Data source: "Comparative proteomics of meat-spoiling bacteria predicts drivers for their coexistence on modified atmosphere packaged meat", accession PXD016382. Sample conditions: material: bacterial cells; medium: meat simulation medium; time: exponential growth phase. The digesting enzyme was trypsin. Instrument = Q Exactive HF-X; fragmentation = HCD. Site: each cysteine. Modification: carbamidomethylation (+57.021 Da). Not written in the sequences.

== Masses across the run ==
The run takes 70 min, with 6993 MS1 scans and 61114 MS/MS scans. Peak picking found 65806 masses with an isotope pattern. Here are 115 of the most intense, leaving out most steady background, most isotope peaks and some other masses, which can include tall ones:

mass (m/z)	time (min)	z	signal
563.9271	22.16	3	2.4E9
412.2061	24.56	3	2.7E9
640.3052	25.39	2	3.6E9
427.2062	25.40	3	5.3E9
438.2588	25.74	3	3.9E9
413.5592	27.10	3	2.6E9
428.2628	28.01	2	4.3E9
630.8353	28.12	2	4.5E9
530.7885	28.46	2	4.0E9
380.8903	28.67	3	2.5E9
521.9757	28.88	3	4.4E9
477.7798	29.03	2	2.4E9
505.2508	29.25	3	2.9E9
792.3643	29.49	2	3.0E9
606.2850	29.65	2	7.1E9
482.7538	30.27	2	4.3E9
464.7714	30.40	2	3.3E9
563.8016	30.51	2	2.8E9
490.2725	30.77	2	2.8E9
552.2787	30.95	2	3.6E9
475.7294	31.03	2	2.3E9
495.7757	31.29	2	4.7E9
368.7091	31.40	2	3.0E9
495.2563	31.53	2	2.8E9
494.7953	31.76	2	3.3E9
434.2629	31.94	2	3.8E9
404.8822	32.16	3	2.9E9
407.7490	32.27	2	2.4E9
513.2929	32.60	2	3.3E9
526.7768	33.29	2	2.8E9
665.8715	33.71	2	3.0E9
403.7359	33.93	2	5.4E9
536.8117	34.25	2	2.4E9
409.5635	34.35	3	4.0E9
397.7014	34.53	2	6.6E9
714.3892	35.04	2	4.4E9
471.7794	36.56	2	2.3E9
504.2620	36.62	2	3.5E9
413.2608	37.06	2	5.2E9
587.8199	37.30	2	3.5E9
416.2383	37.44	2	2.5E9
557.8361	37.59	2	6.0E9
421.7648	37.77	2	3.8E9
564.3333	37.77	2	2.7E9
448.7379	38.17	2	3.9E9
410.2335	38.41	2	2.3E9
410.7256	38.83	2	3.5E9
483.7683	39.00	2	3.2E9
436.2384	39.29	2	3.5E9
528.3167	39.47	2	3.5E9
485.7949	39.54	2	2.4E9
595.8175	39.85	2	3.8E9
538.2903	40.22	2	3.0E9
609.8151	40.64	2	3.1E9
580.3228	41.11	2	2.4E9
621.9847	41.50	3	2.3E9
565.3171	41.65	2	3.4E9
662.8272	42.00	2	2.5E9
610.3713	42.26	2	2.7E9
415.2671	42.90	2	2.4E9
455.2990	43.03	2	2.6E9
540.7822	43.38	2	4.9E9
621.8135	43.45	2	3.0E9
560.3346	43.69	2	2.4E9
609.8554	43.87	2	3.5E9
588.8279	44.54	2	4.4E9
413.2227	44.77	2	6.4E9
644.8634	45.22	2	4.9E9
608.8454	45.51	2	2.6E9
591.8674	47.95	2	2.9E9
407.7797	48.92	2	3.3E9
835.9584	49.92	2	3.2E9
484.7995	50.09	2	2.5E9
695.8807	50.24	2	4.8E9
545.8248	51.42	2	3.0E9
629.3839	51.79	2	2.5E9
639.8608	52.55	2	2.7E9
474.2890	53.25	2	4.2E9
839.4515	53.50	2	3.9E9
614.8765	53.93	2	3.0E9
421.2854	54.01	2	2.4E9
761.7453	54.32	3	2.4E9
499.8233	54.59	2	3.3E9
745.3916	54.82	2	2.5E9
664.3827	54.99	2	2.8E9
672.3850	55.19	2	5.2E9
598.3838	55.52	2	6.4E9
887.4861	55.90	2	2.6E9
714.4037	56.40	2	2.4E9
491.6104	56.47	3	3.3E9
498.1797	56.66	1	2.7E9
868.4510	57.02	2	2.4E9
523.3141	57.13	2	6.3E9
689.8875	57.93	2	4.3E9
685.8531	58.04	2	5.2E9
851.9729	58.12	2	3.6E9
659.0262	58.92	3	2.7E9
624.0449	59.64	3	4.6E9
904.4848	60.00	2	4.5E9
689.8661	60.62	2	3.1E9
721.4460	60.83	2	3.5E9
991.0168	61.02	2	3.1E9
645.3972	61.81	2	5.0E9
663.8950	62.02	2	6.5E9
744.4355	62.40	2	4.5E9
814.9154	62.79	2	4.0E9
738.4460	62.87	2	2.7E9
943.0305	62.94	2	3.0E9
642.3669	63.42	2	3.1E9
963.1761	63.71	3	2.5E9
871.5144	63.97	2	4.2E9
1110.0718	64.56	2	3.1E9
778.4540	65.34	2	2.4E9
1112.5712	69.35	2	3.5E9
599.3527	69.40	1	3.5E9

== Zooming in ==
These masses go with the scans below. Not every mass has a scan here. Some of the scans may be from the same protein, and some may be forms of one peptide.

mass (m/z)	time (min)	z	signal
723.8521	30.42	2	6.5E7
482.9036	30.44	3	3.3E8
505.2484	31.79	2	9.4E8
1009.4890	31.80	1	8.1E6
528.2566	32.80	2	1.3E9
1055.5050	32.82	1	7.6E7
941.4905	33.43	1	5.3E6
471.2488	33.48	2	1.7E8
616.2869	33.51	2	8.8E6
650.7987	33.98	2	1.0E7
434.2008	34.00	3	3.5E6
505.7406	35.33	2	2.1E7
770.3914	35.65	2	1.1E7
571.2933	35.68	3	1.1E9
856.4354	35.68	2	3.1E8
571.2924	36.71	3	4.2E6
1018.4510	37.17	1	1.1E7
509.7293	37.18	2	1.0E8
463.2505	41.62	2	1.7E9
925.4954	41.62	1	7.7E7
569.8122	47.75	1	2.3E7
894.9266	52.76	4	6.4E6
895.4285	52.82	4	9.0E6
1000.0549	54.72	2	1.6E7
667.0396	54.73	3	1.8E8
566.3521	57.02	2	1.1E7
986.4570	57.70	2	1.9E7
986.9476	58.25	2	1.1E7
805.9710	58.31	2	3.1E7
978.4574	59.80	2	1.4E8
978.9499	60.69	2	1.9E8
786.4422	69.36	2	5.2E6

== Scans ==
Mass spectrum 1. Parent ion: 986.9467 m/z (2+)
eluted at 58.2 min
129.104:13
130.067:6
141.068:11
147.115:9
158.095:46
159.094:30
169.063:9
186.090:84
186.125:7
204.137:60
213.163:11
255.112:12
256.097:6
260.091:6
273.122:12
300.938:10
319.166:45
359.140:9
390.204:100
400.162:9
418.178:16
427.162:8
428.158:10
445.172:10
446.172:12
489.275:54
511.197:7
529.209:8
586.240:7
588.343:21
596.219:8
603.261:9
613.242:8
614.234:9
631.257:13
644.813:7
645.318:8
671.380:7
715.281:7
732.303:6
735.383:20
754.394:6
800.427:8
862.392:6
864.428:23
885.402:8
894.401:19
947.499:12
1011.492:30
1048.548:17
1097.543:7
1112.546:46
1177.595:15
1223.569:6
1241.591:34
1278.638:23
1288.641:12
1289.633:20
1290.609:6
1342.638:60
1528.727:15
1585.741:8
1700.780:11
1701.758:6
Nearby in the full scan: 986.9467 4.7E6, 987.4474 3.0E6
Proposed peptide: NASN[Deamidated]GWTETFEM[Oxidation]VVADGK (confidence 99%)
Protein: a variant or close relative of FMN-binding protein (MX635_08755, A0AAW8RBX1)
Peak annotations: y1 (147.115) | y2 (204.137) | y3 (319.166) | y4 (390.204) | y5 (489.275) | y6 (588.343) | y7 (735.383) | y8 (864.428) | y9 (1011.492) | y10 (1112.546) | y11 (1241.591) | y12 (1342.638) | y13 (1528.727) | y14 (1585.741) | y15 (1700.780) | y16 2+ (894.401) | b2 (186.090) | b3 (273.122) | b5 (445.172) | b6 (631.257) | b7 (732.303) | y1-H2O (129.104) | y2-H2O (186.125) | y7-CH4SO (671.380) | y8-CH4SO (800.427) | y9-CH4SO (947.499) | y10-CH4SO (1048.548) | y11-CH4SO (1177.595) | y11-H2O (1223.569) | y12-CH4SO (1278.638) | y16-H2O 2+ (885.402) | b2-NH3 (169.063) | b3-H2O (255.112) | b3-NH3 (256.097) | b5-H2O (427.162) | b6-H2O (613.242) | b6-NH3 (614.234) | b7-NH3 (715.281) | a2 (158.095) | a6 (603.261) | SN[Deamidated]G internal (260.091) | N[Deamidated]GW internal (359.140) | SN[Deamidated]GW internal (446.172) | immonium W (159.094)

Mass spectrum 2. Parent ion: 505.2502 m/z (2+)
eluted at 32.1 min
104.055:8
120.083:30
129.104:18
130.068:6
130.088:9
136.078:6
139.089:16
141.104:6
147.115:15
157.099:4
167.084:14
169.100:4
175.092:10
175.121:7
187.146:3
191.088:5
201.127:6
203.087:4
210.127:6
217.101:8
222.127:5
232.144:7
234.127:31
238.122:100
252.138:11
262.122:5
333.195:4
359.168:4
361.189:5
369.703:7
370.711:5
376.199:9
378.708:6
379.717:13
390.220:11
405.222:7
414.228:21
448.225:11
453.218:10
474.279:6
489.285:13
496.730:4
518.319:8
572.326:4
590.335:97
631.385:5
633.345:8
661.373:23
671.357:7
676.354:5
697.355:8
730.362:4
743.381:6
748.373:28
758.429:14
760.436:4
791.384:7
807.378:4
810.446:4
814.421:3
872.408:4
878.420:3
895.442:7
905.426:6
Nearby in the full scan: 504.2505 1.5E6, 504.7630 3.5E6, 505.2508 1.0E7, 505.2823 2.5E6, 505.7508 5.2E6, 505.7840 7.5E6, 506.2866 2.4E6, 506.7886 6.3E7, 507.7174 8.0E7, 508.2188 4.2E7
Proposed peptide: NFDDKGWK (confidence 99%)
Protein: FMN-binding protein (MX635_08755, A0AAW8RBX1)
Peak annotations: y1 (147.115) | y2 (333.195) | y3 (390.220) | y4 (518.319) | y5 (633.345) | y6 (748.373) | y7 (895.442) | y7 2+ (448.225) | b2 (262.122) | y1-H2O (129.104) | y1-NH3 (130.088) | y6-H2O (730.362) | y7-NH3 (878.420) | a2 (234.127) | p-NH3 2+ (496.730) | immonium F (120.083)

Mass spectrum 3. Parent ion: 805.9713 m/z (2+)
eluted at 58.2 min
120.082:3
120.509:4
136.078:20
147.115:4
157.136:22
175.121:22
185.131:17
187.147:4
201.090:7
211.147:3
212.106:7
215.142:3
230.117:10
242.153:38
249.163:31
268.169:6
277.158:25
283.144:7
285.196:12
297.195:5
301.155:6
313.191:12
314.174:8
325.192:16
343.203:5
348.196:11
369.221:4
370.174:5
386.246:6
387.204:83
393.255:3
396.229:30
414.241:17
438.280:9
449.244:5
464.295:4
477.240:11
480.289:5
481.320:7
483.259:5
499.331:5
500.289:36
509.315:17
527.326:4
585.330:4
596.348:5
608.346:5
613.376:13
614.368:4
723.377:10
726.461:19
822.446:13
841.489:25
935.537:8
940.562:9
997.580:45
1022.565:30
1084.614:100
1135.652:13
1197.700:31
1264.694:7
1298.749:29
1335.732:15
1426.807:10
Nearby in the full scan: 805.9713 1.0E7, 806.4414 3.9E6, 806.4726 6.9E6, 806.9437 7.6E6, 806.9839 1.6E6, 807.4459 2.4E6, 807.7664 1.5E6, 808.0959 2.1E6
Proposed peptide: ALGATISGVDLIIPDR (confidence 99%)
Protein: Glutathione biosynthesis bifunctional protein GshAB (gshAB, A0A7Z8CXN3)
Peak annotations: y1 (175.121) | y3 (387.204) | y4 (500.289) | y5 (613.376) | y6 (726.461) | y7 (841.489) | y8 (940.562) | y9 (997.580) | y10 (1084.614) | y11 (1197.700) | y12 (1298.749) | y14 (1426.807) | b2 (185.131) | b3 (242.153) | b4 (313.191) | b5 (414.241) | b6 (527.326) | y3-NH3 (370.174) | y4-NH3 (483.259) | b5-H2O (396.229) | b6-H2O (509.315) | b7-H2O (596.348) | a2 (157.136) | a4 (285.196) | a5 (386.246) | a6 (499.331) | TI-CO internal (187.147) | IP internal (211.147) | GAT-H2O internal (212.106) | TI internal (215.142) | GAT internal (230.117) | LGAT internal (343.203)
Further peaks fit a co-eluting peptide: YLAEISLVDQSFVK/2 at m/z 806.44, with y1 (147.115) | b2 (277.158) | b3 (348.196) | y3 (393.255) | b4 (477.240) | y4 (480.289) | y5 (608.346) | y6 (723.377) | y7 (822.446) | y8 (935.537) | y9 (1022.565) | y10 (1135.652) | y11 (1264.694) | y12 (1335.732)

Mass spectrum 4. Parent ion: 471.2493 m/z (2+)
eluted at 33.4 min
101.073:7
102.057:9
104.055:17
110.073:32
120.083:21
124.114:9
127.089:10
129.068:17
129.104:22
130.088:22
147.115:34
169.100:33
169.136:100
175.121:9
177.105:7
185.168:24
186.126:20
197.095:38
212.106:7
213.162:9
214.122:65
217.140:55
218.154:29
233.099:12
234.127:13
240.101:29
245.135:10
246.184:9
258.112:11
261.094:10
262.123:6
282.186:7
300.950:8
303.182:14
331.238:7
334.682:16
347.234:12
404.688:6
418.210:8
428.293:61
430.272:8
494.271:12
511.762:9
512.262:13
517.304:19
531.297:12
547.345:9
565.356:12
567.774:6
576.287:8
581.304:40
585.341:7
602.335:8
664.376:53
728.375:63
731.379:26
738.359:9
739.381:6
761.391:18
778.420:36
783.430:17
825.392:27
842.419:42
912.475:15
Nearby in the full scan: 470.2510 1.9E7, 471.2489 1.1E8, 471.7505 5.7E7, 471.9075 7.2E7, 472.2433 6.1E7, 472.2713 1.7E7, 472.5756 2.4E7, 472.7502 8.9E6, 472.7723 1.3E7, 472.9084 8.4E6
Proposed peptide: VNFSM[Oxidation]TVK (confidence 99%)
Protein: FMN-binding protein (MX635_08755, A0AAW8RBX1)
Peak annotations: y1 (147.115) | y2 (246.184) | y3 (347.234) | y4 (494.271) | y5 (581.304) | y6 (728.375) | y7 (842.419) | b2 (214.122) | y1-H2O (129.104) | y1-NH3 (130.088) | y4-CH4SO (430.272) | y5-CH4SO (517.304) | y6-CH4SO (664.376) | y7-CH4SO (778.420) | y7-NH3 (825.392) | b2-NH3 (197.095) | b7-CH4SO (731.379) | a2 (186.126) | immonium M (104.055) | immonium F (120.083)
Further peaks fit a co-eluting peptide: LMEQESMHPIAK/3 at m/z 471.91, with y2 (218.154) | b2 (245.135) | y3 (331.238) | y4 (428.293) | y5 (565.356) | y7 (783.430) | y8 (912.475)

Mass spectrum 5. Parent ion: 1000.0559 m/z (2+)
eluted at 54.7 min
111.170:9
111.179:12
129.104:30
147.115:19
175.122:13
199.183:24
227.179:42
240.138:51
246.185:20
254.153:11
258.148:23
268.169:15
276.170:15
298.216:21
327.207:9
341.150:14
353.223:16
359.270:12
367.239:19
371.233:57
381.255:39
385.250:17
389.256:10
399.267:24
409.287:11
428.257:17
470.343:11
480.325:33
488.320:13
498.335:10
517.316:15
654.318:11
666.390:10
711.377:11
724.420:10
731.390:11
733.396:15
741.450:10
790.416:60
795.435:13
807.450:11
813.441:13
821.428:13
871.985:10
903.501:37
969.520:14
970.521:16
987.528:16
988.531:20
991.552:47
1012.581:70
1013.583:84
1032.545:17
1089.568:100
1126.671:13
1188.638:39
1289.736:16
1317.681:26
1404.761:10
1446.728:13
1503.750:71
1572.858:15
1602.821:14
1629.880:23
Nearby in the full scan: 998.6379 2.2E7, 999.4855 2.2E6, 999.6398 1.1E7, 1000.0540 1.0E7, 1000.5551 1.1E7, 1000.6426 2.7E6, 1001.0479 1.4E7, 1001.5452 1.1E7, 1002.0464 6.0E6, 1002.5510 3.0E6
Proposed peptide: EKIGPADYIPALNEELVK (confidence 99%)
Protein: FMN-binding protein (MX635_08755, A0AAW8RBX1)
Peak annotations: y1 (147.115) | y2 (246.185) | y3 (359.270) | y4 (488.320) | y9 (1012.581) | b2 (258.148) | b3 (371.233) | b4 (428.257) | b7 (711.377) | b9 (987.528) | y1-H2O (129.104) | b2-H2O (240.138) | b3-H2O (353.223) | b9-H2O (969.520) | IGP internal (268.169) | GPAD internal (341.150) | PALNEE internal (654.318) | b9-H2O M+1 (970.521) | y9 M+1 (1013.583)
Further peaks fit a co-eluting peptide: LLATVGEEVGELGSEQLTR/2 at m/z 1001.04, with y1 (175.122) | b2 (227.179) | y2 (276.170) | b3 (298.216) | y3 (389.256) | b4 (399.267) | b5 (498.335) | y4 (517.316) | y6 (733.396) | y7 (790.416) | b8 (813.441) | y8 (903.501) | y9 (1032.545) | y10 (1089.568) | y11 (1188.638) | y12 (1317.681) | y13 (1446.728) | y14 (1503.750) | y15 (1602.821)

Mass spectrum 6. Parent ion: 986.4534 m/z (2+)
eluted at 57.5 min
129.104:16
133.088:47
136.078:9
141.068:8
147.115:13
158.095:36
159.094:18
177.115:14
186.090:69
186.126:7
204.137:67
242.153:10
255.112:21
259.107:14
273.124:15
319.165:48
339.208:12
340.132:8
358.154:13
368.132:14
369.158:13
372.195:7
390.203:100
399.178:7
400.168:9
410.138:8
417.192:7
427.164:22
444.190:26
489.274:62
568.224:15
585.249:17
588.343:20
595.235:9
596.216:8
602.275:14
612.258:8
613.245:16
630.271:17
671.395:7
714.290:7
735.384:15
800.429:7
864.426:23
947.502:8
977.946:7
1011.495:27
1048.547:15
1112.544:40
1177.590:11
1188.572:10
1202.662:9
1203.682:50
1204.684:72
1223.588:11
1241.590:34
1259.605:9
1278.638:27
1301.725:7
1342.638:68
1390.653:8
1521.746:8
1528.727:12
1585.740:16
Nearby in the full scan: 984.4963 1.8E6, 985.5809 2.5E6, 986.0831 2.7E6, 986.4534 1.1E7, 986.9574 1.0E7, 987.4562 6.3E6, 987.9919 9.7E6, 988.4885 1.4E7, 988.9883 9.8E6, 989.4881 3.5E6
Relative to scan 1, this peptide measures about 0.99 Da lighter. The peaks in common include scan 1's y7, y8, y9, y10, y11, y12, y13 and y14. Moved by the same mass: that scan's b5 to 444.190, b6 to 630.271.
Proposed peptide: NASNGWTETFEM[Oxidation]VVADGK (confidence 99%)
Protein: a variant or close relative of FMN-binding protein (MX635_08755, A0AAW8RBX1)
Peak annotations: y1 (147.115) | y2 (204.137) | y3 (319.165) | y4 (390.203) | y5 (489.274) | y6 (588.343) | y7 (735.384) | y8 (864.426) | y9 (1011.495) | y10 (1112.544) | y11 (1241.590) | y12 (1342.638) | y13 (1528.727) | y14 (1585.740) | b2 (186.090) | b3 (273.124) | b5 (444.190) | b6 (630.271) | y1-H2O (129.104) | y2-H2O (186.126) | y4-H2O (372.195) | y8-CH4SO (800.429) | y9-CH4SO (947.502) | y10-CH4SO (1048.547) | y11-CH4SO (1177.590) | y11-H2O (1223.588) | y12-CH4SO (1278.638) | y14-CH4SO (1521.746) | b3-H2O (255.112) | b4-H2O (369.158) | b5-NH3 (427.164) | b6-H2O (612.258) | b6-NH3 (613.245) | b7-NH3 (714.290) | a2 (158.095) | a6 (602.275) | p-NH3 2+ (977.946) | SNG internal (259.107) | NGW internal (358.154) | immonium W (159.094)

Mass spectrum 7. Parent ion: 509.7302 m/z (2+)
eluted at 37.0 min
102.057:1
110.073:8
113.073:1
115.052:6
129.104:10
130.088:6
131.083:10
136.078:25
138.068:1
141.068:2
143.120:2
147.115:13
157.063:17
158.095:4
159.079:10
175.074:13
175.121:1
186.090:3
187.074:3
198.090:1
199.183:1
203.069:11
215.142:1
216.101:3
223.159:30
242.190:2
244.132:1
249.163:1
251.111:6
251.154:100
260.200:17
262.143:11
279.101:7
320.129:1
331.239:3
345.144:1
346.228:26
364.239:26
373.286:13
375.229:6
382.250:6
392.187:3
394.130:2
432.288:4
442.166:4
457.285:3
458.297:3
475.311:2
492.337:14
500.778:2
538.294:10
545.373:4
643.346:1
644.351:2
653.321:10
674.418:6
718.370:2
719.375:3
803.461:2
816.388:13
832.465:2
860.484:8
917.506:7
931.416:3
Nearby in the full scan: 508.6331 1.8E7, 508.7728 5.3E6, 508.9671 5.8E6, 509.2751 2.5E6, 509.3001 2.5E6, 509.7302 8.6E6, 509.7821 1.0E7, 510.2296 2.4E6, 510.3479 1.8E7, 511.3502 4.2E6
Proposed peptide: SDYDYLDK (confidence 99%)
Protein: FMN-binding protein (MX635_08755, A0AAW8RBX1)
Peak annotations: y1 (147.115) | y2 (262.143) | y3 (375.229) | y4 (538.294) | y5 (653.321) | y6 (816.388) | y7 (931.416) | b2 (203.069) | y1-H2O (129.104) | y1-NH3 (130.088) | y2-H2O (244.132) | a2 (175.074) | DYL internal (392.187) | DYD internal (394.130) | YDY internal (442.166) | immonium Y (136.078)
Further peaks fit a co-eluting peptide: TGGEELTALK/2 at m/z 509.78, with b2 (159.079) | b3 (216.101) | y2 (260.200) | y3 (331.239) | b4 (345.144) | y4 (432.288) | y5 (545.373) | y6 (674.418) | y7 (803.461) | y8 (860.484) | y9 (917.506)

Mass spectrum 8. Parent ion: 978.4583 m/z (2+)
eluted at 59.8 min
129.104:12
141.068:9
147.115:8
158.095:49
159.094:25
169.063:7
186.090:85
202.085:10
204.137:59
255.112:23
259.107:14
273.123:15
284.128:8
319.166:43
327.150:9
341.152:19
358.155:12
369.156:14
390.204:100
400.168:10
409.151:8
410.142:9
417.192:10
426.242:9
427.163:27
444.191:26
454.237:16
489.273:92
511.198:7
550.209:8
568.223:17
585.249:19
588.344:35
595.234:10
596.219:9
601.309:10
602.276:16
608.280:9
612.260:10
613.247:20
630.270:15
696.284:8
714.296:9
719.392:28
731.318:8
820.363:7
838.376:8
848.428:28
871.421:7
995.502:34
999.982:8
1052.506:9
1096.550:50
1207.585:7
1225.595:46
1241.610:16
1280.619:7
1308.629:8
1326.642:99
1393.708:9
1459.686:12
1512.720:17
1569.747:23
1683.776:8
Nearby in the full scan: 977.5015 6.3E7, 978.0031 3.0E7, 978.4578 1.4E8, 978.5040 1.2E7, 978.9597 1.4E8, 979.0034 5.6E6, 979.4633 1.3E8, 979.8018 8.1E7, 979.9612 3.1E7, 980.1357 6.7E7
Compared with scan 6, this peptide measures about 15.99 Da lighter. Shared peaks include scan 6's b5, b6, y1, y2, y3, y4, y5 and y6. Moved by the same mass: that scan's y7 to 719.392, y8 to 848.428, y9 to 995.502, y10 to 1096.550, y11 to 1225.595.
Proposed peptide: NASNGWTETFEMVVADGK (confidence 99%)
Protein: a variant or close relative of FMN-binding protein (MX635_08755, A0AAW8RBX1)
Peak annotations: y1 (147.115) | y2 (204.137) | y3 (319.166) | y4 (390.204) | y5 (489.273) | y6 (588.344) | y7 (719.392) | y8 (848.428) | y9 (995.502) | y10 (1096.550) | y11 (1225.595) | y12 (1326.642) | y13 (1512.720) | y14 (1569.747) | b2 (186.090) | b3 (273.123) | b5 (444.191) | b6 (630.270) | b7 (731.318) | y1-H2O (129.104) | y11-H2O (1207.585) | y12-H2O (1308.629) | b2-NH3 (169.063) | b3-H2O (255.112) | b4-H2O (369.156) | b5-NH3 (427.163) | b6-H2O (612.260) | b6-NH3 (613.247) | b7-NH3 (714.296) | a2 (158.095) | a6 (602.276) | SN internal (202.085) | SNG internal (259.107) | NGW internal (358.155) | immonium W (159.094)

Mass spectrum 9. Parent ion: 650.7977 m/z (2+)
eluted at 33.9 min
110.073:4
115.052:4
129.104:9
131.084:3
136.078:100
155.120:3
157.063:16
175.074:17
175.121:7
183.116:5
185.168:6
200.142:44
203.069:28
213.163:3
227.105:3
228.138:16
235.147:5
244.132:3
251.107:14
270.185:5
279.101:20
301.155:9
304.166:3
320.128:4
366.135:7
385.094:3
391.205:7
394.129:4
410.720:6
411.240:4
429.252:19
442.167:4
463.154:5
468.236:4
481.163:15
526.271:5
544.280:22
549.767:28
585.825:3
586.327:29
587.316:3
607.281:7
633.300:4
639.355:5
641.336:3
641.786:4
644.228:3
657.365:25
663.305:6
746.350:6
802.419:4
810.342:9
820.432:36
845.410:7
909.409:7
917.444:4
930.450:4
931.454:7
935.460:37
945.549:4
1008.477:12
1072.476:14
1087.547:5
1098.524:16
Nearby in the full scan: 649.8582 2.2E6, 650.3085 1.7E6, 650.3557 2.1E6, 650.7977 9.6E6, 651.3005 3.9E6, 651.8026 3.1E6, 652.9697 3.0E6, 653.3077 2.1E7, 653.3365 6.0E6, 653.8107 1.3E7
Against scan 7, the neutral mass is about 282.13 Da heavier. The peaks in common include that scan's b2. Shifted by that mass: that scan's y1 to 429.252 (y4 here), y2 to 544.280 (y5 here), y3 to 657.365 (y6 here), y4 to 820.432 (y7 here), y5 to 935.460 (y8 here).
Proposed peptide: SDYDYLDKD[Dehydrated]GK (confidence 85%); or anything else (confidence 15%)
Protein: FMN-binding protein (MX635_08755, A0AAW8RBX1)
Peak annotations: y3 (301.155) | y4 (429.252) | y5 (544.280) | y6 (657.365) | y7 (820.432) | y7 2+ (410.720) | y8 (935.460) | y8 2+ (468.236) | y9 (1098.524) | y9 2+ (549.767) | y10 2+ (607.281) | b2 (203.069) | b3 (366.135) | b4 (481.163) | b5 (644.228) | y1-H2O (129.104) | y4-H2O (411.240) | y5-H2O (526.271) | y6-H2O (639.355) | y7-H2O (802.419) | y8-H2O (917.444) | b4-H2O (463.154) | a2 (175.074) | p-H2O 2+ (641.786) | DK internal (244.132) | DY-CO internal (251.107) | DY internal (279.101) | DYD internal (394.129) | YDY internal (442.167) | immonium Y (136.078)

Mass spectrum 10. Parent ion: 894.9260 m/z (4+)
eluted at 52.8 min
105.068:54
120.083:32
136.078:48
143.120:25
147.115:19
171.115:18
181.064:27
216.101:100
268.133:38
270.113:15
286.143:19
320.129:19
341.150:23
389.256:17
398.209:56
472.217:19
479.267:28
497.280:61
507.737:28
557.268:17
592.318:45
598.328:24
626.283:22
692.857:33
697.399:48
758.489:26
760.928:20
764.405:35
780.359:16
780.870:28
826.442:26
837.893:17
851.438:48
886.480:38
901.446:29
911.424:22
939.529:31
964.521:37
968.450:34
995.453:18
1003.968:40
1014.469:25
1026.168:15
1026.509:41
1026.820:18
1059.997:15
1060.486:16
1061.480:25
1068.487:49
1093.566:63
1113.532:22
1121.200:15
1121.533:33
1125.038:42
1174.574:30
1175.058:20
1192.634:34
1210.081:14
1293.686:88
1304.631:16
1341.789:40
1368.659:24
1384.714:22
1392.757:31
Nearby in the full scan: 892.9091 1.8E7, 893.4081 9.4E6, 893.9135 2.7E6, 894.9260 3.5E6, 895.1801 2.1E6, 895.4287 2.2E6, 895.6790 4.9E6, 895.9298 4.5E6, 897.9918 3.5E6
Proposed peptide: SQPSTPENPGYAVIEANFNPAMHMHTYPYQGK (confidence 90%)
Protein: Glutathione biosynthesis bifunctional protein GshAB (gshAB, A0A7Z8CXN3)
Peak annotations: y1 (147.115) | y5 (592.318) | y13 2+ (780.870) | y14 2+ (837.893) | y15 2+ (911.424) | y16 2+ (968.450) | y17 2+ (1003.968) | y18 2+ (1068.487) | y19 2+ (1125.038) | y20 2+ (1174.574) | y21 2+ (1210.081) | y24 2+ (1368.659) | y30 3+ (1121.200) | b2 (216.101) | b10 (995.453) | PST-H2O internal (268.133) | PST internal (286.143) | PEN internal (341.150) | PSTPEN internal (626.283) | immonium F (120.083) | immonium Y (136.078) | y30 3+ M+1 (1121.533)

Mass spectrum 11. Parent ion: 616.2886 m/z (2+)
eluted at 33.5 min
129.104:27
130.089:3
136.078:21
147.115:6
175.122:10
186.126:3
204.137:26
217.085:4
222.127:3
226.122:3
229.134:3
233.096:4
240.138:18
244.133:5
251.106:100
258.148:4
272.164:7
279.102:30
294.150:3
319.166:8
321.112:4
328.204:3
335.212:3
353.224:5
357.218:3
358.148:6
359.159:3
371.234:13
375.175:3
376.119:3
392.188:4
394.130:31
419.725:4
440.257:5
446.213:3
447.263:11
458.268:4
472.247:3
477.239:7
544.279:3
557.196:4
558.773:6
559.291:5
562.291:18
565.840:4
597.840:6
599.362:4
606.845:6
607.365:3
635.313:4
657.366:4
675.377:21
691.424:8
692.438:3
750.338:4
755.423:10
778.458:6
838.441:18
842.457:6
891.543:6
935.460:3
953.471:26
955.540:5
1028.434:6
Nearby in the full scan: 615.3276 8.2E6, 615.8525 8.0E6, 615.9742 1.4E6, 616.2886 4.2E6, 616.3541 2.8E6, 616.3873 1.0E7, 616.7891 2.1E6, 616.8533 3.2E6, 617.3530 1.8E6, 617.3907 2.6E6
Proposed peptide: DYDYLDKDGK (confidence 99%)
Protein: FMN-binding protein (MX635_08755, A0AAW8RBX1)
Peak annotations: y1 (147.115) | y2 (204.137) | y3 (319.166) | y4 (447.263) | y5 (562.291) | y6 (675.377) | y7 (838.441) | y7 2+ (419.725) | y8 (953.471) | y8 2+ (477.239) | y9 2+ (558.773) | b2 (279.102) | b3 (394.130) | b4 (557.196) | b8 (1028.434) | y1-H2O (129.104) | y1-NH3 (130.089) | y2-H2O (186.126) | y5-H2O (544.279) | y6-H2O (657.366) | y8-H2O (935.460) | b3-H2O (376.119) | a2 (251.106) | DK internal (244.133) | LDK internal (357.218) | DKD internal (359.159) | DYL internal (392.188) | LDKD internal (472.247) | immonium Y (136.078)

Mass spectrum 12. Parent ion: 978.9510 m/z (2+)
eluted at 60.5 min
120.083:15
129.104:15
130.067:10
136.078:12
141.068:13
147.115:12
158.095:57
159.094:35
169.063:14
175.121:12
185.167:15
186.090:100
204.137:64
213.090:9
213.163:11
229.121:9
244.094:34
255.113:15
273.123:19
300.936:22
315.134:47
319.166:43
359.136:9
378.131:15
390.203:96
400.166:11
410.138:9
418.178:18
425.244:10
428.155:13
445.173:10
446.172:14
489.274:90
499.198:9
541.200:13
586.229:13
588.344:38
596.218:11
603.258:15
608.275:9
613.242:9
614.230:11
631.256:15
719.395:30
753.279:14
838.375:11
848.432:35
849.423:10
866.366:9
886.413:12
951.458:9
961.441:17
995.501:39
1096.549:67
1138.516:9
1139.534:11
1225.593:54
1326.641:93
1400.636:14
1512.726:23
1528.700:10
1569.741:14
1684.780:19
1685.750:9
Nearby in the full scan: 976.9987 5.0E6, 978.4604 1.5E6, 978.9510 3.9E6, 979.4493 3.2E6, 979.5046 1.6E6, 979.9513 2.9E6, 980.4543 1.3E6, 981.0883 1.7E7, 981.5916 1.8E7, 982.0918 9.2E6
Compared with scan 8, the neutral mass is about 0.99 Da heavier. Recurring here: scan 8's y6, y8, y9, y10, y11, y12, y13 and y14. Shifted by that mass: that scan's b5 to 445.173, b6 to 631.256.
Proposed peptide: NASN[Deamidated]GWTETFEMVVADGK (confidence 99%)
Protein: a variant or close relative of FMN-binding protein (MX635_08755, A0AAW8RBX1)
Peak annotations: y1 (147.115) | y2 (204.137) | y3 (319.166) | y4 (390.203) | y5 (489.274) | y6 (588.344) | y8 (848.432) | y9 (995.501) | y10 (1096.549) | y11 (1225.593) | y12 (1326.641) | y13 (1512.726) | y14 (1569.741) | y15 (1684.780) | y16 2+ (886.413) | b2 (186.090) | b3 (273.123) | b5 (445.173) | b6 (631.256) | y1-H2O (129.104) | b2-NH3 (169.063) | b3-H2O (255.113) | b6-H2O (613.242) | b6-NH3 (614.230) | a2 (158.095) | a6 (603.258) | ADG internal (244.094) | SN[Deamidated]GW internal (446.172) | immonium F (120.083) | immonium W (159.094)

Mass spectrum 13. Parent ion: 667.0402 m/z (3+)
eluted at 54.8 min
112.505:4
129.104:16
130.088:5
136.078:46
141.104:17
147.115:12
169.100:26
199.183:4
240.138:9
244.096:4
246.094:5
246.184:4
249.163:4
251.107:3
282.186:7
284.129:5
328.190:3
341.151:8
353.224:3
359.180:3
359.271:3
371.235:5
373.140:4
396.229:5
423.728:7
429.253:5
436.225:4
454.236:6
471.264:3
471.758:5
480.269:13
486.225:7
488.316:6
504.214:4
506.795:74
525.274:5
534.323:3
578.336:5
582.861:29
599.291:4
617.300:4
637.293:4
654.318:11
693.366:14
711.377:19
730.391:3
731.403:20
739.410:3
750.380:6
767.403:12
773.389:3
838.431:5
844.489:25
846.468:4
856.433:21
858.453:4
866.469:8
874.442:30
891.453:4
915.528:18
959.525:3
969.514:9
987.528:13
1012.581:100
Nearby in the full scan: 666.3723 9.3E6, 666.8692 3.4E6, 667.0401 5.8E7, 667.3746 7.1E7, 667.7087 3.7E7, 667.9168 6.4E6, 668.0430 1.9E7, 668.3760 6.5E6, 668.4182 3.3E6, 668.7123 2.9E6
The same neutral mass as scan 5, in a different charge state and at about the same time. The peaks in common include scan 5's b3, b7, b9, y1, y2, y3, y4 and y9.
Proposed peptide: EKIGPADYIPALNEELVK (confidence 99%)
Protein: FMN-binding protein (MX635_08755, A0AAW8RBX1)
Peak annotations: y1 (147.115) | y2 (246.184) | y3 (359.271) | y4 (488.316) | y6 (731.403) | y7 (844.489) | y8 (915.528) | y9 (1012.581) | y9 2+ (506.795) | b3 (371.235) | b7 (711.377) | b8 (874.442) | b9 (987.528) | y1-H2O (129.104) | y1-NH3 (130.088) | b2-H2O (240.138) | b3-H2O (353.224) | b6-H2O (578.336) | b7-H2O (693.366) | b8-H2O (856.433) | b9-H2O (969.514) | PA-CO internal (141.104) | PA internal (169.100) | NE internal (244.096) | IPA internal (282.186) | PAD internal (284.129) | GPAD internal (341.151) | NEE internal (373.140) | PALN internal (396.229) | LNEE internal (486.225) | PALNE internal (525.274) | PALNEE internal (654.318) | immonium Y (136.078)

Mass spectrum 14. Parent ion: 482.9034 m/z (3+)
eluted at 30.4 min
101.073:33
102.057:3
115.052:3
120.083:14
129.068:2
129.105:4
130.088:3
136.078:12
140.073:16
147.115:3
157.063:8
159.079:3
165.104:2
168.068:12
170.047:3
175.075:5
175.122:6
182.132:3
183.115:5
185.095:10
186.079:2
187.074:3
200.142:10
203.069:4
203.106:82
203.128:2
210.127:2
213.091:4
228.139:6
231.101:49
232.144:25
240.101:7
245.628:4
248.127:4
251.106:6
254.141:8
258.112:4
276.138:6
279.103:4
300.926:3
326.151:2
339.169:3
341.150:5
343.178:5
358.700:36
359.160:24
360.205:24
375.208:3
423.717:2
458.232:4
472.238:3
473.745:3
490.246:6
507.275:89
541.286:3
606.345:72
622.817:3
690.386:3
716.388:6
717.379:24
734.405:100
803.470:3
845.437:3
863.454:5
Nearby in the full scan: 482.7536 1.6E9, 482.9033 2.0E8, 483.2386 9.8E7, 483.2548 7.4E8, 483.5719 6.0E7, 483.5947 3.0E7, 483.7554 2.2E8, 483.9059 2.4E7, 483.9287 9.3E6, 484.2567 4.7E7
Compared with scan 7, the neutral mass is about 428.24 Da heavier. The peaks in common include that scan's b2 and y1. Moved by the same mass: scan 7's y2 to 690.386 (y6 here), y3 to 803.470 (y7 here).
Proposed peptide: SDYDYLDKDGKK (confidence 90%)
Protein: FMN-binding protein (MX635_08755, A0AAW8RBX1)
Peak annotations: y1 (147.115) | y6 (690.386) | y7 (803.470) | y9 2+ (541.286) | y10 2+ (622.817) | b2 (203.069) | y1-H2O (129.105) | y1-NH3 (130.088) | a2 (175.075) | immonium Y (136.078)
Further peaks fit a co-eluting peptide: TEQVFQGR/2 at m/z 482.75, with y1 (175.122) | b2 (231.101) | y2 (232.144) | b3 (359.160) | y3 (360.205) | b4 (458.232) | y4 (507.275) | y5 (606.345) | y6 (734.405)

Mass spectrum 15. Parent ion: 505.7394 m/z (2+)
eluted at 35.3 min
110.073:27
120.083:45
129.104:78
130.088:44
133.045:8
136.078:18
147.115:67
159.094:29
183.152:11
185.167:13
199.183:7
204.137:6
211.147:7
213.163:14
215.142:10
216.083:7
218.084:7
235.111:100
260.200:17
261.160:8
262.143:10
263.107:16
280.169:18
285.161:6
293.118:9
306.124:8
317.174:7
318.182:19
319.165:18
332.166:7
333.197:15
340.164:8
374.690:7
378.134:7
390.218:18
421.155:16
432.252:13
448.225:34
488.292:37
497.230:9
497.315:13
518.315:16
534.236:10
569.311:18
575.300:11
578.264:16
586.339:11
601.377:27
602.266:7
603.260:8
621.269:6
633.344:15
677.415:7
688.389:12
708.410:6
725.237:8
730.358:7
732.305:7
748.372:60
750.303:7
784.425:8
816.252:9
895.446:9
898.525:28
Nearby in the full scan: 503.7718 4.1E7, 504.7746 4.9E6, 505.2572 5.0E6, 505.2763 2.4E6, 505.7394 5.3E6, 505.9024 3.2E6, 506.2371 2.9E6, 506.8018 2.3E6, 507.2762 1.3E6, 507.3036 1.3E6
Compared with scan 2, this peptide measures about 0.98 Da heavier. Recurring here: that scan's y1, y2, y3, y4, y5, y6, y7 and y7 2+. Shifted by that mass: scan 2's b2 to 263.107.
Proposed peptide: N[Deamidated]FDDKGWK (confidence 99%)
Protein: FMN-binding protein (MX635_08755, A0AAW8RBX1)
Peak annotations: y1 (147.115) | y2 (333.197) | y3 (390.218) | y4 (518.315) | y5 (633.344) | y5 2+ (317.174) | y6 (748.372) | y6 2+ (374.690) | y7 (895.446) | y7 2+ (448.225) | b2 (263.107) | b3 (378.134) | y1-H2O (129.104) | y1-NH3 (130.088) | y6-H2O (730.358) | a2 (235.111) | p-NH3 2+ (497.230) | immonium F (120.083) | immonium W (159.094)

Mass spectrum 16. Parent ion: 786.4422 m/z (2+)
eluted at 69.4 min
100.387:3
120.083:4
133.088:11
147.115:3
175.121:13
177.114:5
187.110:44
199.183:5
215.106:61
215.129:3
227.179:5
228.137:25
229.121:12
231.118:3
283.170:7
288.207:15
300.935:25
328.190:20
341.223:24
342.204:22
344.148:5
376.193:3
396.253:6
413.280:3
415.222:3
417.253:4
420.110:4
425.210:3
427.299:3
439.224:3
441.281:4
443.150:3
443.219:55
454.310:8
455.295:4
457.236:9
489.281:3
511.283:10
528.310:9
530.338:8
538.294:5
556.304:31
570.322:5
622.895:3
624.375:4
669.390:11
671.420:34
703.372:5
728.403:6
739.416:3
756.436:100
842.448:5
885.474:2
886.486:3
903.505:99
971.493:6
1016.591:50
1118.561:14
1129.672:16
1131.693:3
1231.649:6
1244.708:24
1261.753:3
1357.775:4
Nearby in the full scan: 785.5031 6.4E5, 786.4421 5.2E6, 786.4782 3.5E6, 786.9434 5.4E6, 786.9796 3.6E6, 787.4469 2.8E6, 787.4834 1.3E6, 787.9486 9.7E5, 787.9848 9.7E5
Proposed peptide: DVLDLLFPELEIR (confidence 90%)
Protein: Glutathione biosynthesis bifunctional protein GshAB (gshAB, A0A7Z8CXN3)
Peak annotations: y1 (175.121) | y2 (288.207) | y3 (417.253) | y4 (530.338) | y6 (756.436) | y7 (903.505) | y8 (1016.591) | y9 (1129.672) | y10 (1244.708) | b2 (215.106) | b3 (328.190) | b4 (443.219) | b5 (556.304) | b6 (669.390) | y7-NH3 (886.486) | b4-H2O (425.210) | b5-H2O (538.294) | a2 (187.110) | a4 (415.222) | a5 (528.310) | LL-CO internal (199.183) | LL internal (227.179) | LD internal (229.121) | LDL internal (342.204) | LDLL internal (455.295) | DLLF internal (489.281) | immonium F (120.083)

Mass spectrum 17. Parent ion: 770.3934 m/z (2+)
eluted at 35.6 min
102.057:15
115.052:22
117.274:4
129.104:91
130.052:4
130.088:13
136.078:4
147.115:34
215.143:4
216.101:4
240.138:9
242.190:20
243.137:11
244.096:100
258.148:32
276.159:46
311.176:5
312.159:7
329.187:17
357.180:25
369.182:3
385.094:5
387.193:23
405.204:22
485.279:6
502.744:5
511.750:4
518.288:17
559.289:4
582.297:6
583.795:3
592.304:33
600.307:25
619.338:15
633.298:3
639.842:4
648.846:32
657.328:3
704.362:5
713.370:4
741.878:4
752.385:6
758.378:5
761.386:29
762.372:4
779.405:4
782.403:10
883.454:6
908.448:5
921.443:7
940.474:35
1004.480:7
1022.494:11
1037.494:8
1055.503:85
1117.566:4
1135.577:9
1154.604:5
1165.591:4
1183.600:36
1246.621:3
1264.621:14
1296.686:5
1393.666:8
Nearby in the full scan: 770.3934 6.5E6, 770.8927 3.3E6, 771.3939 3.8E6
Proposed peptide: GGELKDGTYTLEEK (confidence 99%)
Protein: FMN-binding protein (MX635_08755, A0AAW8RBX1)
Peak annotations: y1 (147.115) | y2 (276.159) | y3 (405.204) | y4 (518.288) | y5 (619.338) | y6 (782.403) | y7 (883.454) | y8 (940.474) | y9 (1055.503) | y10 (1183.600) | y10 2+ (592.304) | y11 (1296.686) | y11 2+ (648.846) | y12 2+ (713.370) | y13 2+ (741.878) | b2 (115.052) | b3 (244.096) | b4 (357.180) | b5 (485.279) | b6 (600.307) | b7 (657.328) | b8 (758.378) | b9 (921.443) | b10 (1022.494) | b10 2+ (511.750) | b11 (1135.577) | b12 (1264.621) | b13 (1393.666) | y1-H2O (129.104) | y1-NH3 (130.088) | y2-H2O (258.148) | y3-H2O (387.193) | y9-H2O (1037.494) | y10-H2O (1165.591) | y10-NH3 2+ (583.795) | y11-H2O 2+ (639.842) | y12-H2O 2+ (704.362) | b6-H2O (582.297) | b10-H2O (1004.480) | b10-H2O 2+ (502.744) | b11-H2O (1117.566) | b11-H2O 2+ (559.289) | b12-H2O (1246.621) | a3 (216.101) | a4 (329.187) | p-H2O 2+ (761.386) | TL internal (215.143) | LK internal (242.190) | EL internal (243.137) | immonium E (102.057) | immonium Y (136.078)

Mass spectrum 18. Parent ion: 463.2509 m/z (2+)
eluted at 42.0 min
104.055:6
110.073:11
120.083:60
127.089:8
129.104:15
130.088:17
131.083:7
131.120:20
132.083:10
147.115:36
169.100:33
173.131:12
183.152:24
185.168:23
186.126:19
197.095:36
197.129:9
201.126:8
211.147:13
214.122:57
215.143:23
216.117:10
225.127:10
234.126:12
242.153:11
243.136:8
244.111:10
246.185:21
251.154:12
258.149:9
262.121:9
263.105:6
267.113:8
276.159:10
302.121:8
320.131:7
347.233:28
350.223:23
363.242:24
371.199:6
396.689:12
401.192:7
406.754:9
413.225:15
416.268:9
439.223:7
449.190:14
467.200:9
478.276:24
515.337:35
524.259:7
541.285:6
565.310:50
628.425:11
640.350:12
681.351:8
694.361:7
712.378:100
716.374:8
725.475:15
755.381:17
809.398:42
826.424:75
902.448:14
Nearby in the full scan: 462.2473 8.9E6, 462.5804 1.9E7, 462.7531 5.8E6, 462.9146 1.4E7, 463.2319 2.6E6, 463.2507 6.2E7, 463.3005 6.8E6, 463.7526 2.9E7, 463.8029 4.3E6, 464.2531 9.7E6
Compared with scan 4, this peptide measures about 16.00 Da lighter. The peaks in common include that scan's b2, y1, y2 and y3. Shifted by that mass: scan 4's y4 to 478.276, y5 to 565.310, y6 to 712.378, y7 to 826.424.
Proposed peptide: VNFSMTVK (confidence 99%)
Protein: FMN-binding protein (MX635_08755, A0AAW8RBX1)
Peak annotations: y1 (147.115) | y2 (246.185) | y3 (347.233) | y4 (478.276) | y5 (565.310) | y6 (712.378) | y7 (826.424) | b2 (214.122) | y1-H2O (129.104) | y1-NH3 (130.088) | y7-NH3 (809.398) | b2-NH3 (197.095) | a2 (186.126) | TV-CO internal (173.131) | TV internal (201.126) | NF-CO internal (234.126) | NF internal (262.121) | SMT-H2O internal (302.121) | SMT internal (320.131) | FSMT internal (467.200) | immonium M (104.055) | immonium F (120.083)
Further peaks fit a co-eluting peptide: LQELFDVQHEK/3 at m/z 462.58, with b2 (242.153) | y2 (276.159) | b3 (371.199) | y5 (640.350) | y6 (755.381) | y7 (902.448)

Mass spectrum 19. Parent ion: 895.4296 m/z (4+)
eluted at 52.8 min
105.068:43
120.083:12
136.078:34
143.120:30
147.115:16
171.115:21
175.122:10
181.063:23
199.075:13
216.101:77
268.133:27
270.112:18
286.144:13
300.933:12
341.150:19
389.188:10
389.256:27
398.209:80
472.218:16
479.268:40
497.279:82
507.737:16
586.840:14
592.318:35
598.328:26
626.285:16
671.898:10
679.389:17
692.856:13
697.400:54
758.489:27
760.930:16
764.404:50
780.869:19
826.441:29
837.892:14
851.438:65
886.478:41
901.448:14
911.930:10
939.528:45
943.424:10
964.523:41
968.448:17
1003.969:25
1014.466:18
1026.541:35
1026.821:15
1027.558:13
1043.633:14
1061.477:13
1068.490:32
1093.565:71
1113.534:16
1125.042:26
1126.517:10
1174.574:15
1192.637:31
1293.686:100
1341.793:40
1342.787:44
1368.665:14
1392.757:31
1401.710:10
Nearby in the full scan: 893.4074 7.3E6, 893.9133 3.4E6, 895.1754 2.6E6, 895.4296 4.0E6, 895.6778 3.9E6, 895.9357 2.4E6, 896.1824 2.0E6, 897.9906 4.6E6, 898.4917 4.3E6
Proposed peptide: SQPSTPENPGYAVIEANFNPAMHMHTYPYQGK at M+2 (confidence 85%); or anything else (confidence 15%)
Protein: Glutathione biosynthesis bifunctional protein GshAB (gshAB, A0A7Z8CXN3)
Peak annotations: y1 (147.115) | y5 (592.318) | y13 2+ (780.869) | y14 2+ (837.892) | y16 2+ (968.448) | y17 2+ (1003.969) | y18 2+ (1068.490) | y19 2+ (1125.042) | y20 2+ (1174.574) | y24 2+ (1368.665) | b2 (216.101) | b2-NH3 (199.075) | immonium F (120.083) | immonium Y (136.078)

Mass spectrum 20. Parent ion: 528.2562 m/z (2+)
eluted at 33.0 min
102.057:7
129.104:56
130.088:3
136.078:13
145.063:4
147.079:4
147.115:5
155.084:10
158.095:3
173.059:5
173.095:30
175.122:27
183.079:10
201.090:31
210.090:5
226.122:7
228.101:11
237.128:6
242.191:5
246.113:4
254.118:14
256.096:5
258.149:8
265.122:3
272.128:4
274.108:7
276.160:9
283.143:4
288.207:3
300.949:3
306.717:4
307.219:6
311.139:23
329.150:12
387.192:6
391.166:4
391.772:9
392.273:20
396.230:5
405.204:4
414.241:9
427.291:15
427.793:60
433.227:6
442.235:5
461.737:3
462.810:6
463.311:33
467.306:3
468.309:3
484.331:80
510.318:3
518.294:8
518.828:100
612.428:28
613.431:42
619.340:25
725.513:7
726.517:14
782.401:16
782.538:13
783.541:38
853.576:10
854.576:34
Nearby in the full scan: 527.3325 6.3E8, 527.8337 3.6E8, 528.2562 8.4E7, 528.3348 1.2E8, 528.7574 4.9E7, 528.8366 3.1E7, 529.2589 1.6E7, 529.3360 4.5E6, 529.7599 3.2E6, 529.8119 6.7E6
Compared with scan 17, this peptide measures about 484.27 Da lighter. Recurring here: scan 17's y1, y2, y3, y4, y5 and y6. Shifted by that mass: that scan's b7 to 173.059 (b2 here), b8 to 274.108 (b3 here).
Proposed peptide: DGTYTLEEK (confidence 90%)
Protein: FMN-binding protein (MX635_08755, A0AAW8RBX1)
Peak annotations: y1 (147.115) | y2 (276.160) | y3 (405.204) | y4 (518.294) | y5 (619.340) | y6 (782.401) | y7 2+ (442.235) | b2 (173.059) | b3 (274.108) | y1-H2O (129.104) | y1-NH3 (130.088) | y2-H2O (258.149) | y3-H2O (387.192) | y7-H2O 2+ (433.227) | y8-H2O 2+ (461.737) | b3-H2O (256.096) | a2 (145.063) | a3 (246.113) | immonium E (102.057) | immonium Y (136.078)

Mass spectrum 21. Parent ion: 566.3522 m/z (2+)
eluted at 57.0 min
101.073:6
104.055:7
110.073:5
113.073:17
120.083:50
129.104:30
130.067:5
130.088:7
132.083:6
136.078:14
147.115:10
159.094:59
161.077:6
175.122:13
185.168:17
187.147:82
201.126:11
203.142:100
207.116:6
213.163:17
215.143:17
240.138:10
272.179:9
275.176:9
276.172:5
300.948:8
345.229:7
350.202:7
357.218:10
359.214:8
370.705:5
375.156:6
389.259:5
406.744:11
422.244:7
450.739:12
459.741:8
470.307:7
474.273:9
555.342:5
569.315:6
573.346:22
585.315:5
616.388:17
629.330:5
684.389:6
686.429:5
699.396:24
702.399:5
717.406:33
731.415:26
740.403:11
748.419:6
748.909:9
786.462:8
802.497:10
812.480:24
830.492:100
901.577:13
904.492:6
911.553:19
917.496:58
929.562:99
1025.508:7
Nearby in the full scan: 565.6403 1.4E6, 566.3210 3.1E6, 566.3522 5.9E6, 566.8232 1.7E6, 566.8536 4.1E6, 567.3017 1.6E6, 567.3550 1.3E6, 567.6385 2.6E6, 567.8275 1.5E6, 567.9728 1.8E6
Proposed peptide: KVMTIGSLVLA (confidence 99%)
Protein: FMN-binding protein (MX635_08755, A0AAW8RBX1)
Peak annotations: y2 (203.142) | b3 (359.214) | b5 (573.346) | b7 (717.406) | b8 (830.492) | b9 (929.562) | b5-H2O (555.342) | b7-H2O (699.396) | b7-H2O 2+ (350.202) | b8-H2O (812.480) | b8-H2O 2+ (406.744) | b9-H2O (911.553) | a8 (802.497) | GSLV internal (357.218) | immonium M (104.055)

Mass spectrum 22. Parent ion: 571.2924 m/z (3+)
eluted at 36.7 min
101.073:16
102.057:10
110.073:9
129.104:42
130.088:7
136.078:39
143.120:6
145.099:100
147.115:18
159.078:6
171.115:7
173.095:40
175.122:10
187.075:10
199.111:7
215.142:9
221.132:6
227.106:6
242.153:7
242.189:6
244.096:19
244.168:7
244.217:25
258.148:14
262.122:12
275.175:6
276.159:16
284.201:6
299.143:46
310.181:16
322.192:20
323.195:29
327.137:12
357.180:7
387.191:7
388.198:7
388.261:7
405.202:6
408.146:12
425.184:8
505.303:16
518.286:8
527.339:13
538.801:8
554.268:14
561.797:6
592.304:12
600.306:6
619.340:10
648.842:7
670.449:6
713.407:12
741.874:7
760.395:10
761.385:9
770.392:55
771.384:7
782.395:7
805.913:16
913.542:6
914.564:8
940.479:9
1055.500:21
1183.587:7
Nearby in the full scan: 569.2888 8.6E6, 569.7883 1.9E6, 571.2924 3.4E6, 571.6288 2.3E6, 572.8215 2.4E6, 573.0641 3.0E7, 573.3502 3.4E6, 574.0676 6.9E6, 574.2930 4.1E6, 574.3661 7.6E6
Against scan 17, the neutral mass is about 172.08 Da heavier. Shared peaks include scan 17's y5, y6, y8, y9, y10, y10 2+, y11 2+ and y13 2+.
Proposed peptide: TAGGELKDGTYTLEEK (confidence 99%)
Protein: FMN-binding protein (MX635_08755, A0AAW8RBX1)
Peak annotations: y1 (147.115) | y2 (276.159) | y3 (405.202) | y4 (518.286) | y5 (619.340) | y6 (782.395) | y8 (940.479) | y9 (1055.500) | y10 (1183.587) | y10 2+ (592.304) | y11 2+ (648.842) | y13 2+ (741.874) | y14 2+ (770.392) | y15 2+ (805.913) | b2 (173.095) | y1-H2O (129.104) | y1-NH3 (130.088) | y2-H2O (258.148) | y3-H2O (387.191) | y14-H2O 2+ (761.385) | a2 (145.099) | GT internal (159.078) | GE internal (187.075) | TL internal (215.142) | LK internal (242.189) | GGE internal (244.096) | GGEL internal (357.180) | immonium E (102.057) | immonium Y (136.078)

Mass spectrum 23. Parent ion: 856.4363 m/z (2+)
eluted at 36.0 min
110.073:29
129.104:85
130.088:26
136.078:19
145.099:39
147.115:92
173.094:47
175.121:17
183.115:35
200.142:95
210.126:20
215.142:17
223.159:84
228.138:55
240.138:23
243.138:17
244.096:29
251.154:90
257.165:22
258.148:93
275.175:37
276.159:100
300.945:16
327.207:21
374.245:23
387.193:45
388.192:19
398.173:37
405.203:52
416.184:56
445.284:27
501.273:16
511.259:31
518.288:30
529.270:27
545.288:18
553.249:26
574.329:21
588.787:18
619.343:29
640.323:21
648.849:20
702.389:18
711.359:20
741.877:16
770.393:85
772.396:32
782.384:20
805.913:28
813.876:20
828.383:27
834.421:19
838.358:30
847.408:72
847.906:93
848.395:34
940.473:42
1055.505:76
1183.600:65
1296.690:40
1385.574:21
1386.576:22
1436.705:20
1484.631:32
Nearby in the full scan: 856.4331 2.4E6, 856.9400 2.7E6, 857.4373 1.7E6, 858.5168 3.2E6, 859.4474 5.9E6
The same neutral mass as scan 22, at another charge. The peaks in common include scan 22's y5, y8, y9, y10, y11 2+, y13 2+, y14 2+ and y15 2+.
Proposed peptide: TAGGELKDGTYTLEEK (confidence 99%)
Protein: FMN-binding protein (MX635_08755, A0AAW8RBX1)
Peak annotations: y1 (147.115) | y2 (276.159) | y3 (405.203) | y4 (518.288) | y5 (619.343) | y8 (940.473) | y9 (1055.505) | y10 (1183.600) | y11 (1296.690) | y11 2+ (648.849) | y13 2+ (741.877) | y14 2+ (770.393) | y15 2+ (805.913) | b2 (173.094) | b5 (416.184) | b6 (529.270) | b8 (772.396) | b14 (1436.705) | y1-H2O (129.104) | y1-NH3 (130.088) | y2-H2O (258.148) | y3-H2O (387.193) | y11-NH3 2+ (640.323) | b5-H2O (398.173) | b6-H2O (511.259) | b12-H2O 2+ (588.787) | a2 (145.099) | a6 (501.273) | TL internal (215.142) | EL internal (243.138) | GGE internal (244.096) | immonium Y (136.078)

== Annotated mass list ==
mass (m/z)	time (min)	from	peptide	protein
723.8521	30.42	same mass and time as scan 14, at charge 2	SDYDYLDKDGKK	FMN-binding protein (A0AAW8RBX1)
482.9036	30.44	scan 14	SDYDYLDKDGKK	FMN-binding protein (A0AAW8RBX1)
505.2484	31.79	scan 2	NFDDKGWK	FMN-binding protein (A0AAW8RBX1)
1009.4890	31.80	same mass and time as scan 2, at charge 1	NFDDKGWK	FMN-binding protein (A0AAW8RBX1)
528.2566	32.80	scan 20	DGTYTLEEK	FMN-binding protein (A0AAW8RBX1)
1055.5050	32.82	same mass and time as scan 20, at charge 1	DGTYTLEEK	FMN-binding protein (A0AAW8RBX1)
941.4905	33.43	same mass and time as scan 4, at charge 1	VNFSM[Oxidation]TVK	FMN-binding protein (A0AAW8RBX1)
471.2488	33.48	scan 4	VNFSM[Oxidation]TVK	FMN-binding protein (A0AAW8RBX1)
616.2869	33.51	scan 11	DYDYLDKDGK	FMN-binding protein (A0AAW8RBX1)
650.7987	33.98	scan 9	SDYDYLDKD[Dehydrated]GK	FMN-binding protein (A0AAW8RBX1)
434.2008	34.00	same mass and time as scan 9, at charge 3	SDYDYLDKD[Dehydrated]GK	FMN-binding protein (A0AAW8RBX1)
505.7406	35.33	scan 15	N[Deamidated]FDDKGWK	FMN-binding protein (A0AAW8RBX1)
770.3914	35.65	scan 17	GGELKDGTYTLEEK	FMN-binding protein (A0AAW8RBX1)
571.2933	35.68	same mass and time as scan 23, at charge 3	TAGGELKDGTYTLEEK	FMN-binding protein (A0AAW8RBX1)
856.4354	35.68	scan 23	TAGGELKDGTYTLEEK	FMN-binding protein (A0AAW8RBX1)
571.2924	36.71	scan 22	TAGGELKDGTYTLEEK	FMN-binding protein (A0AAW8RBX1)
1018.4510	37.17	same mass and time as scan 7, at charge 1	SDYDYLDK	FMN-binding protein (A0AAW8RBX1)
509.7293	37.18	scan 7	SDYDYLDK	FMN-binding protein (A0AAW8RBX1)
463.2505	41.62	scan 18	VNFSMTVK	FMN-binding protein (A0AAW8RBX1)
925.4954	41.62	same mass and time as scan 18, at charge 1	VNFSMTVK	FMN-binding protein (A0AAW8RBX1)
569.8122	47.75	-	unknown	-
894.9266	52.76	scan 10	SQPSTPENPGYAVIEANFNPAMHMHTYPYQGK	gshAB
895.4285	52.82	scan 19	SQPSTPENPGYAVIEANFNPAMHMHTYPYQGK at M+2	gshAB
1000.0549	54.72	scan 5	EKIGPADYIPALNEELVK	FMN-binding protein (A0AAW8RBX1)
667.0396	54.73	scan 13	EKIGPADYIPALNEELVK	FMN-binding protein (A0AAW8RBX1)
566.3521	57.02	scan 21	KVMTIGSLVLA	FMN-binding protein (A0AAW8RBX1)
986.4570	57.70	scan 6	NASNGWTETFEM[Oxidation]VVADGK	a variant or close relative of FMN-binding protein (A0AAW8RBX1)
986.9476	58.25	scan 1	NASN[Deamidated]GWTETFEM[Oxidation]VVADGK	a variant or close relative of FMN-binding protein (A0AAW8RBX1)
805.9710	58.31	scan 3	ALGATISGVDLIIPDR	gshAB
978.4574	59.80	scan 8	NASNGWTETFEMVVADGK	a variant or close relative of FMN-binding protein (A0AAW8RBX1)
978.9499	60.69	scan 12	NASN[Deamidated]GWTETFEMVVADGK	a variant or close relative of FMN-binding protein (A0AAW8RBX1)
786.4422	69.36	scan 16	DVLDLLFPELEIR	gshAB

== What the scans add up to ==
- Scans 1, 2, 4, 5, 6, 7, 8, 9, 11, 12, 13, 14, 15, 17, 18, 20, 21, 22 and 23: 12 peptides of FMN-binding protein (MX635_08755, A0AAW8RBX1) or of its close relatives.
- Scans 3, 10, 16 and 19: 3 peptides of Glutathione biosynthesis bifunctional protein GshAB (gshAB, A0A7Z8CXN3). These scans cover residues 692-739 and 746-758 of its 767 residues.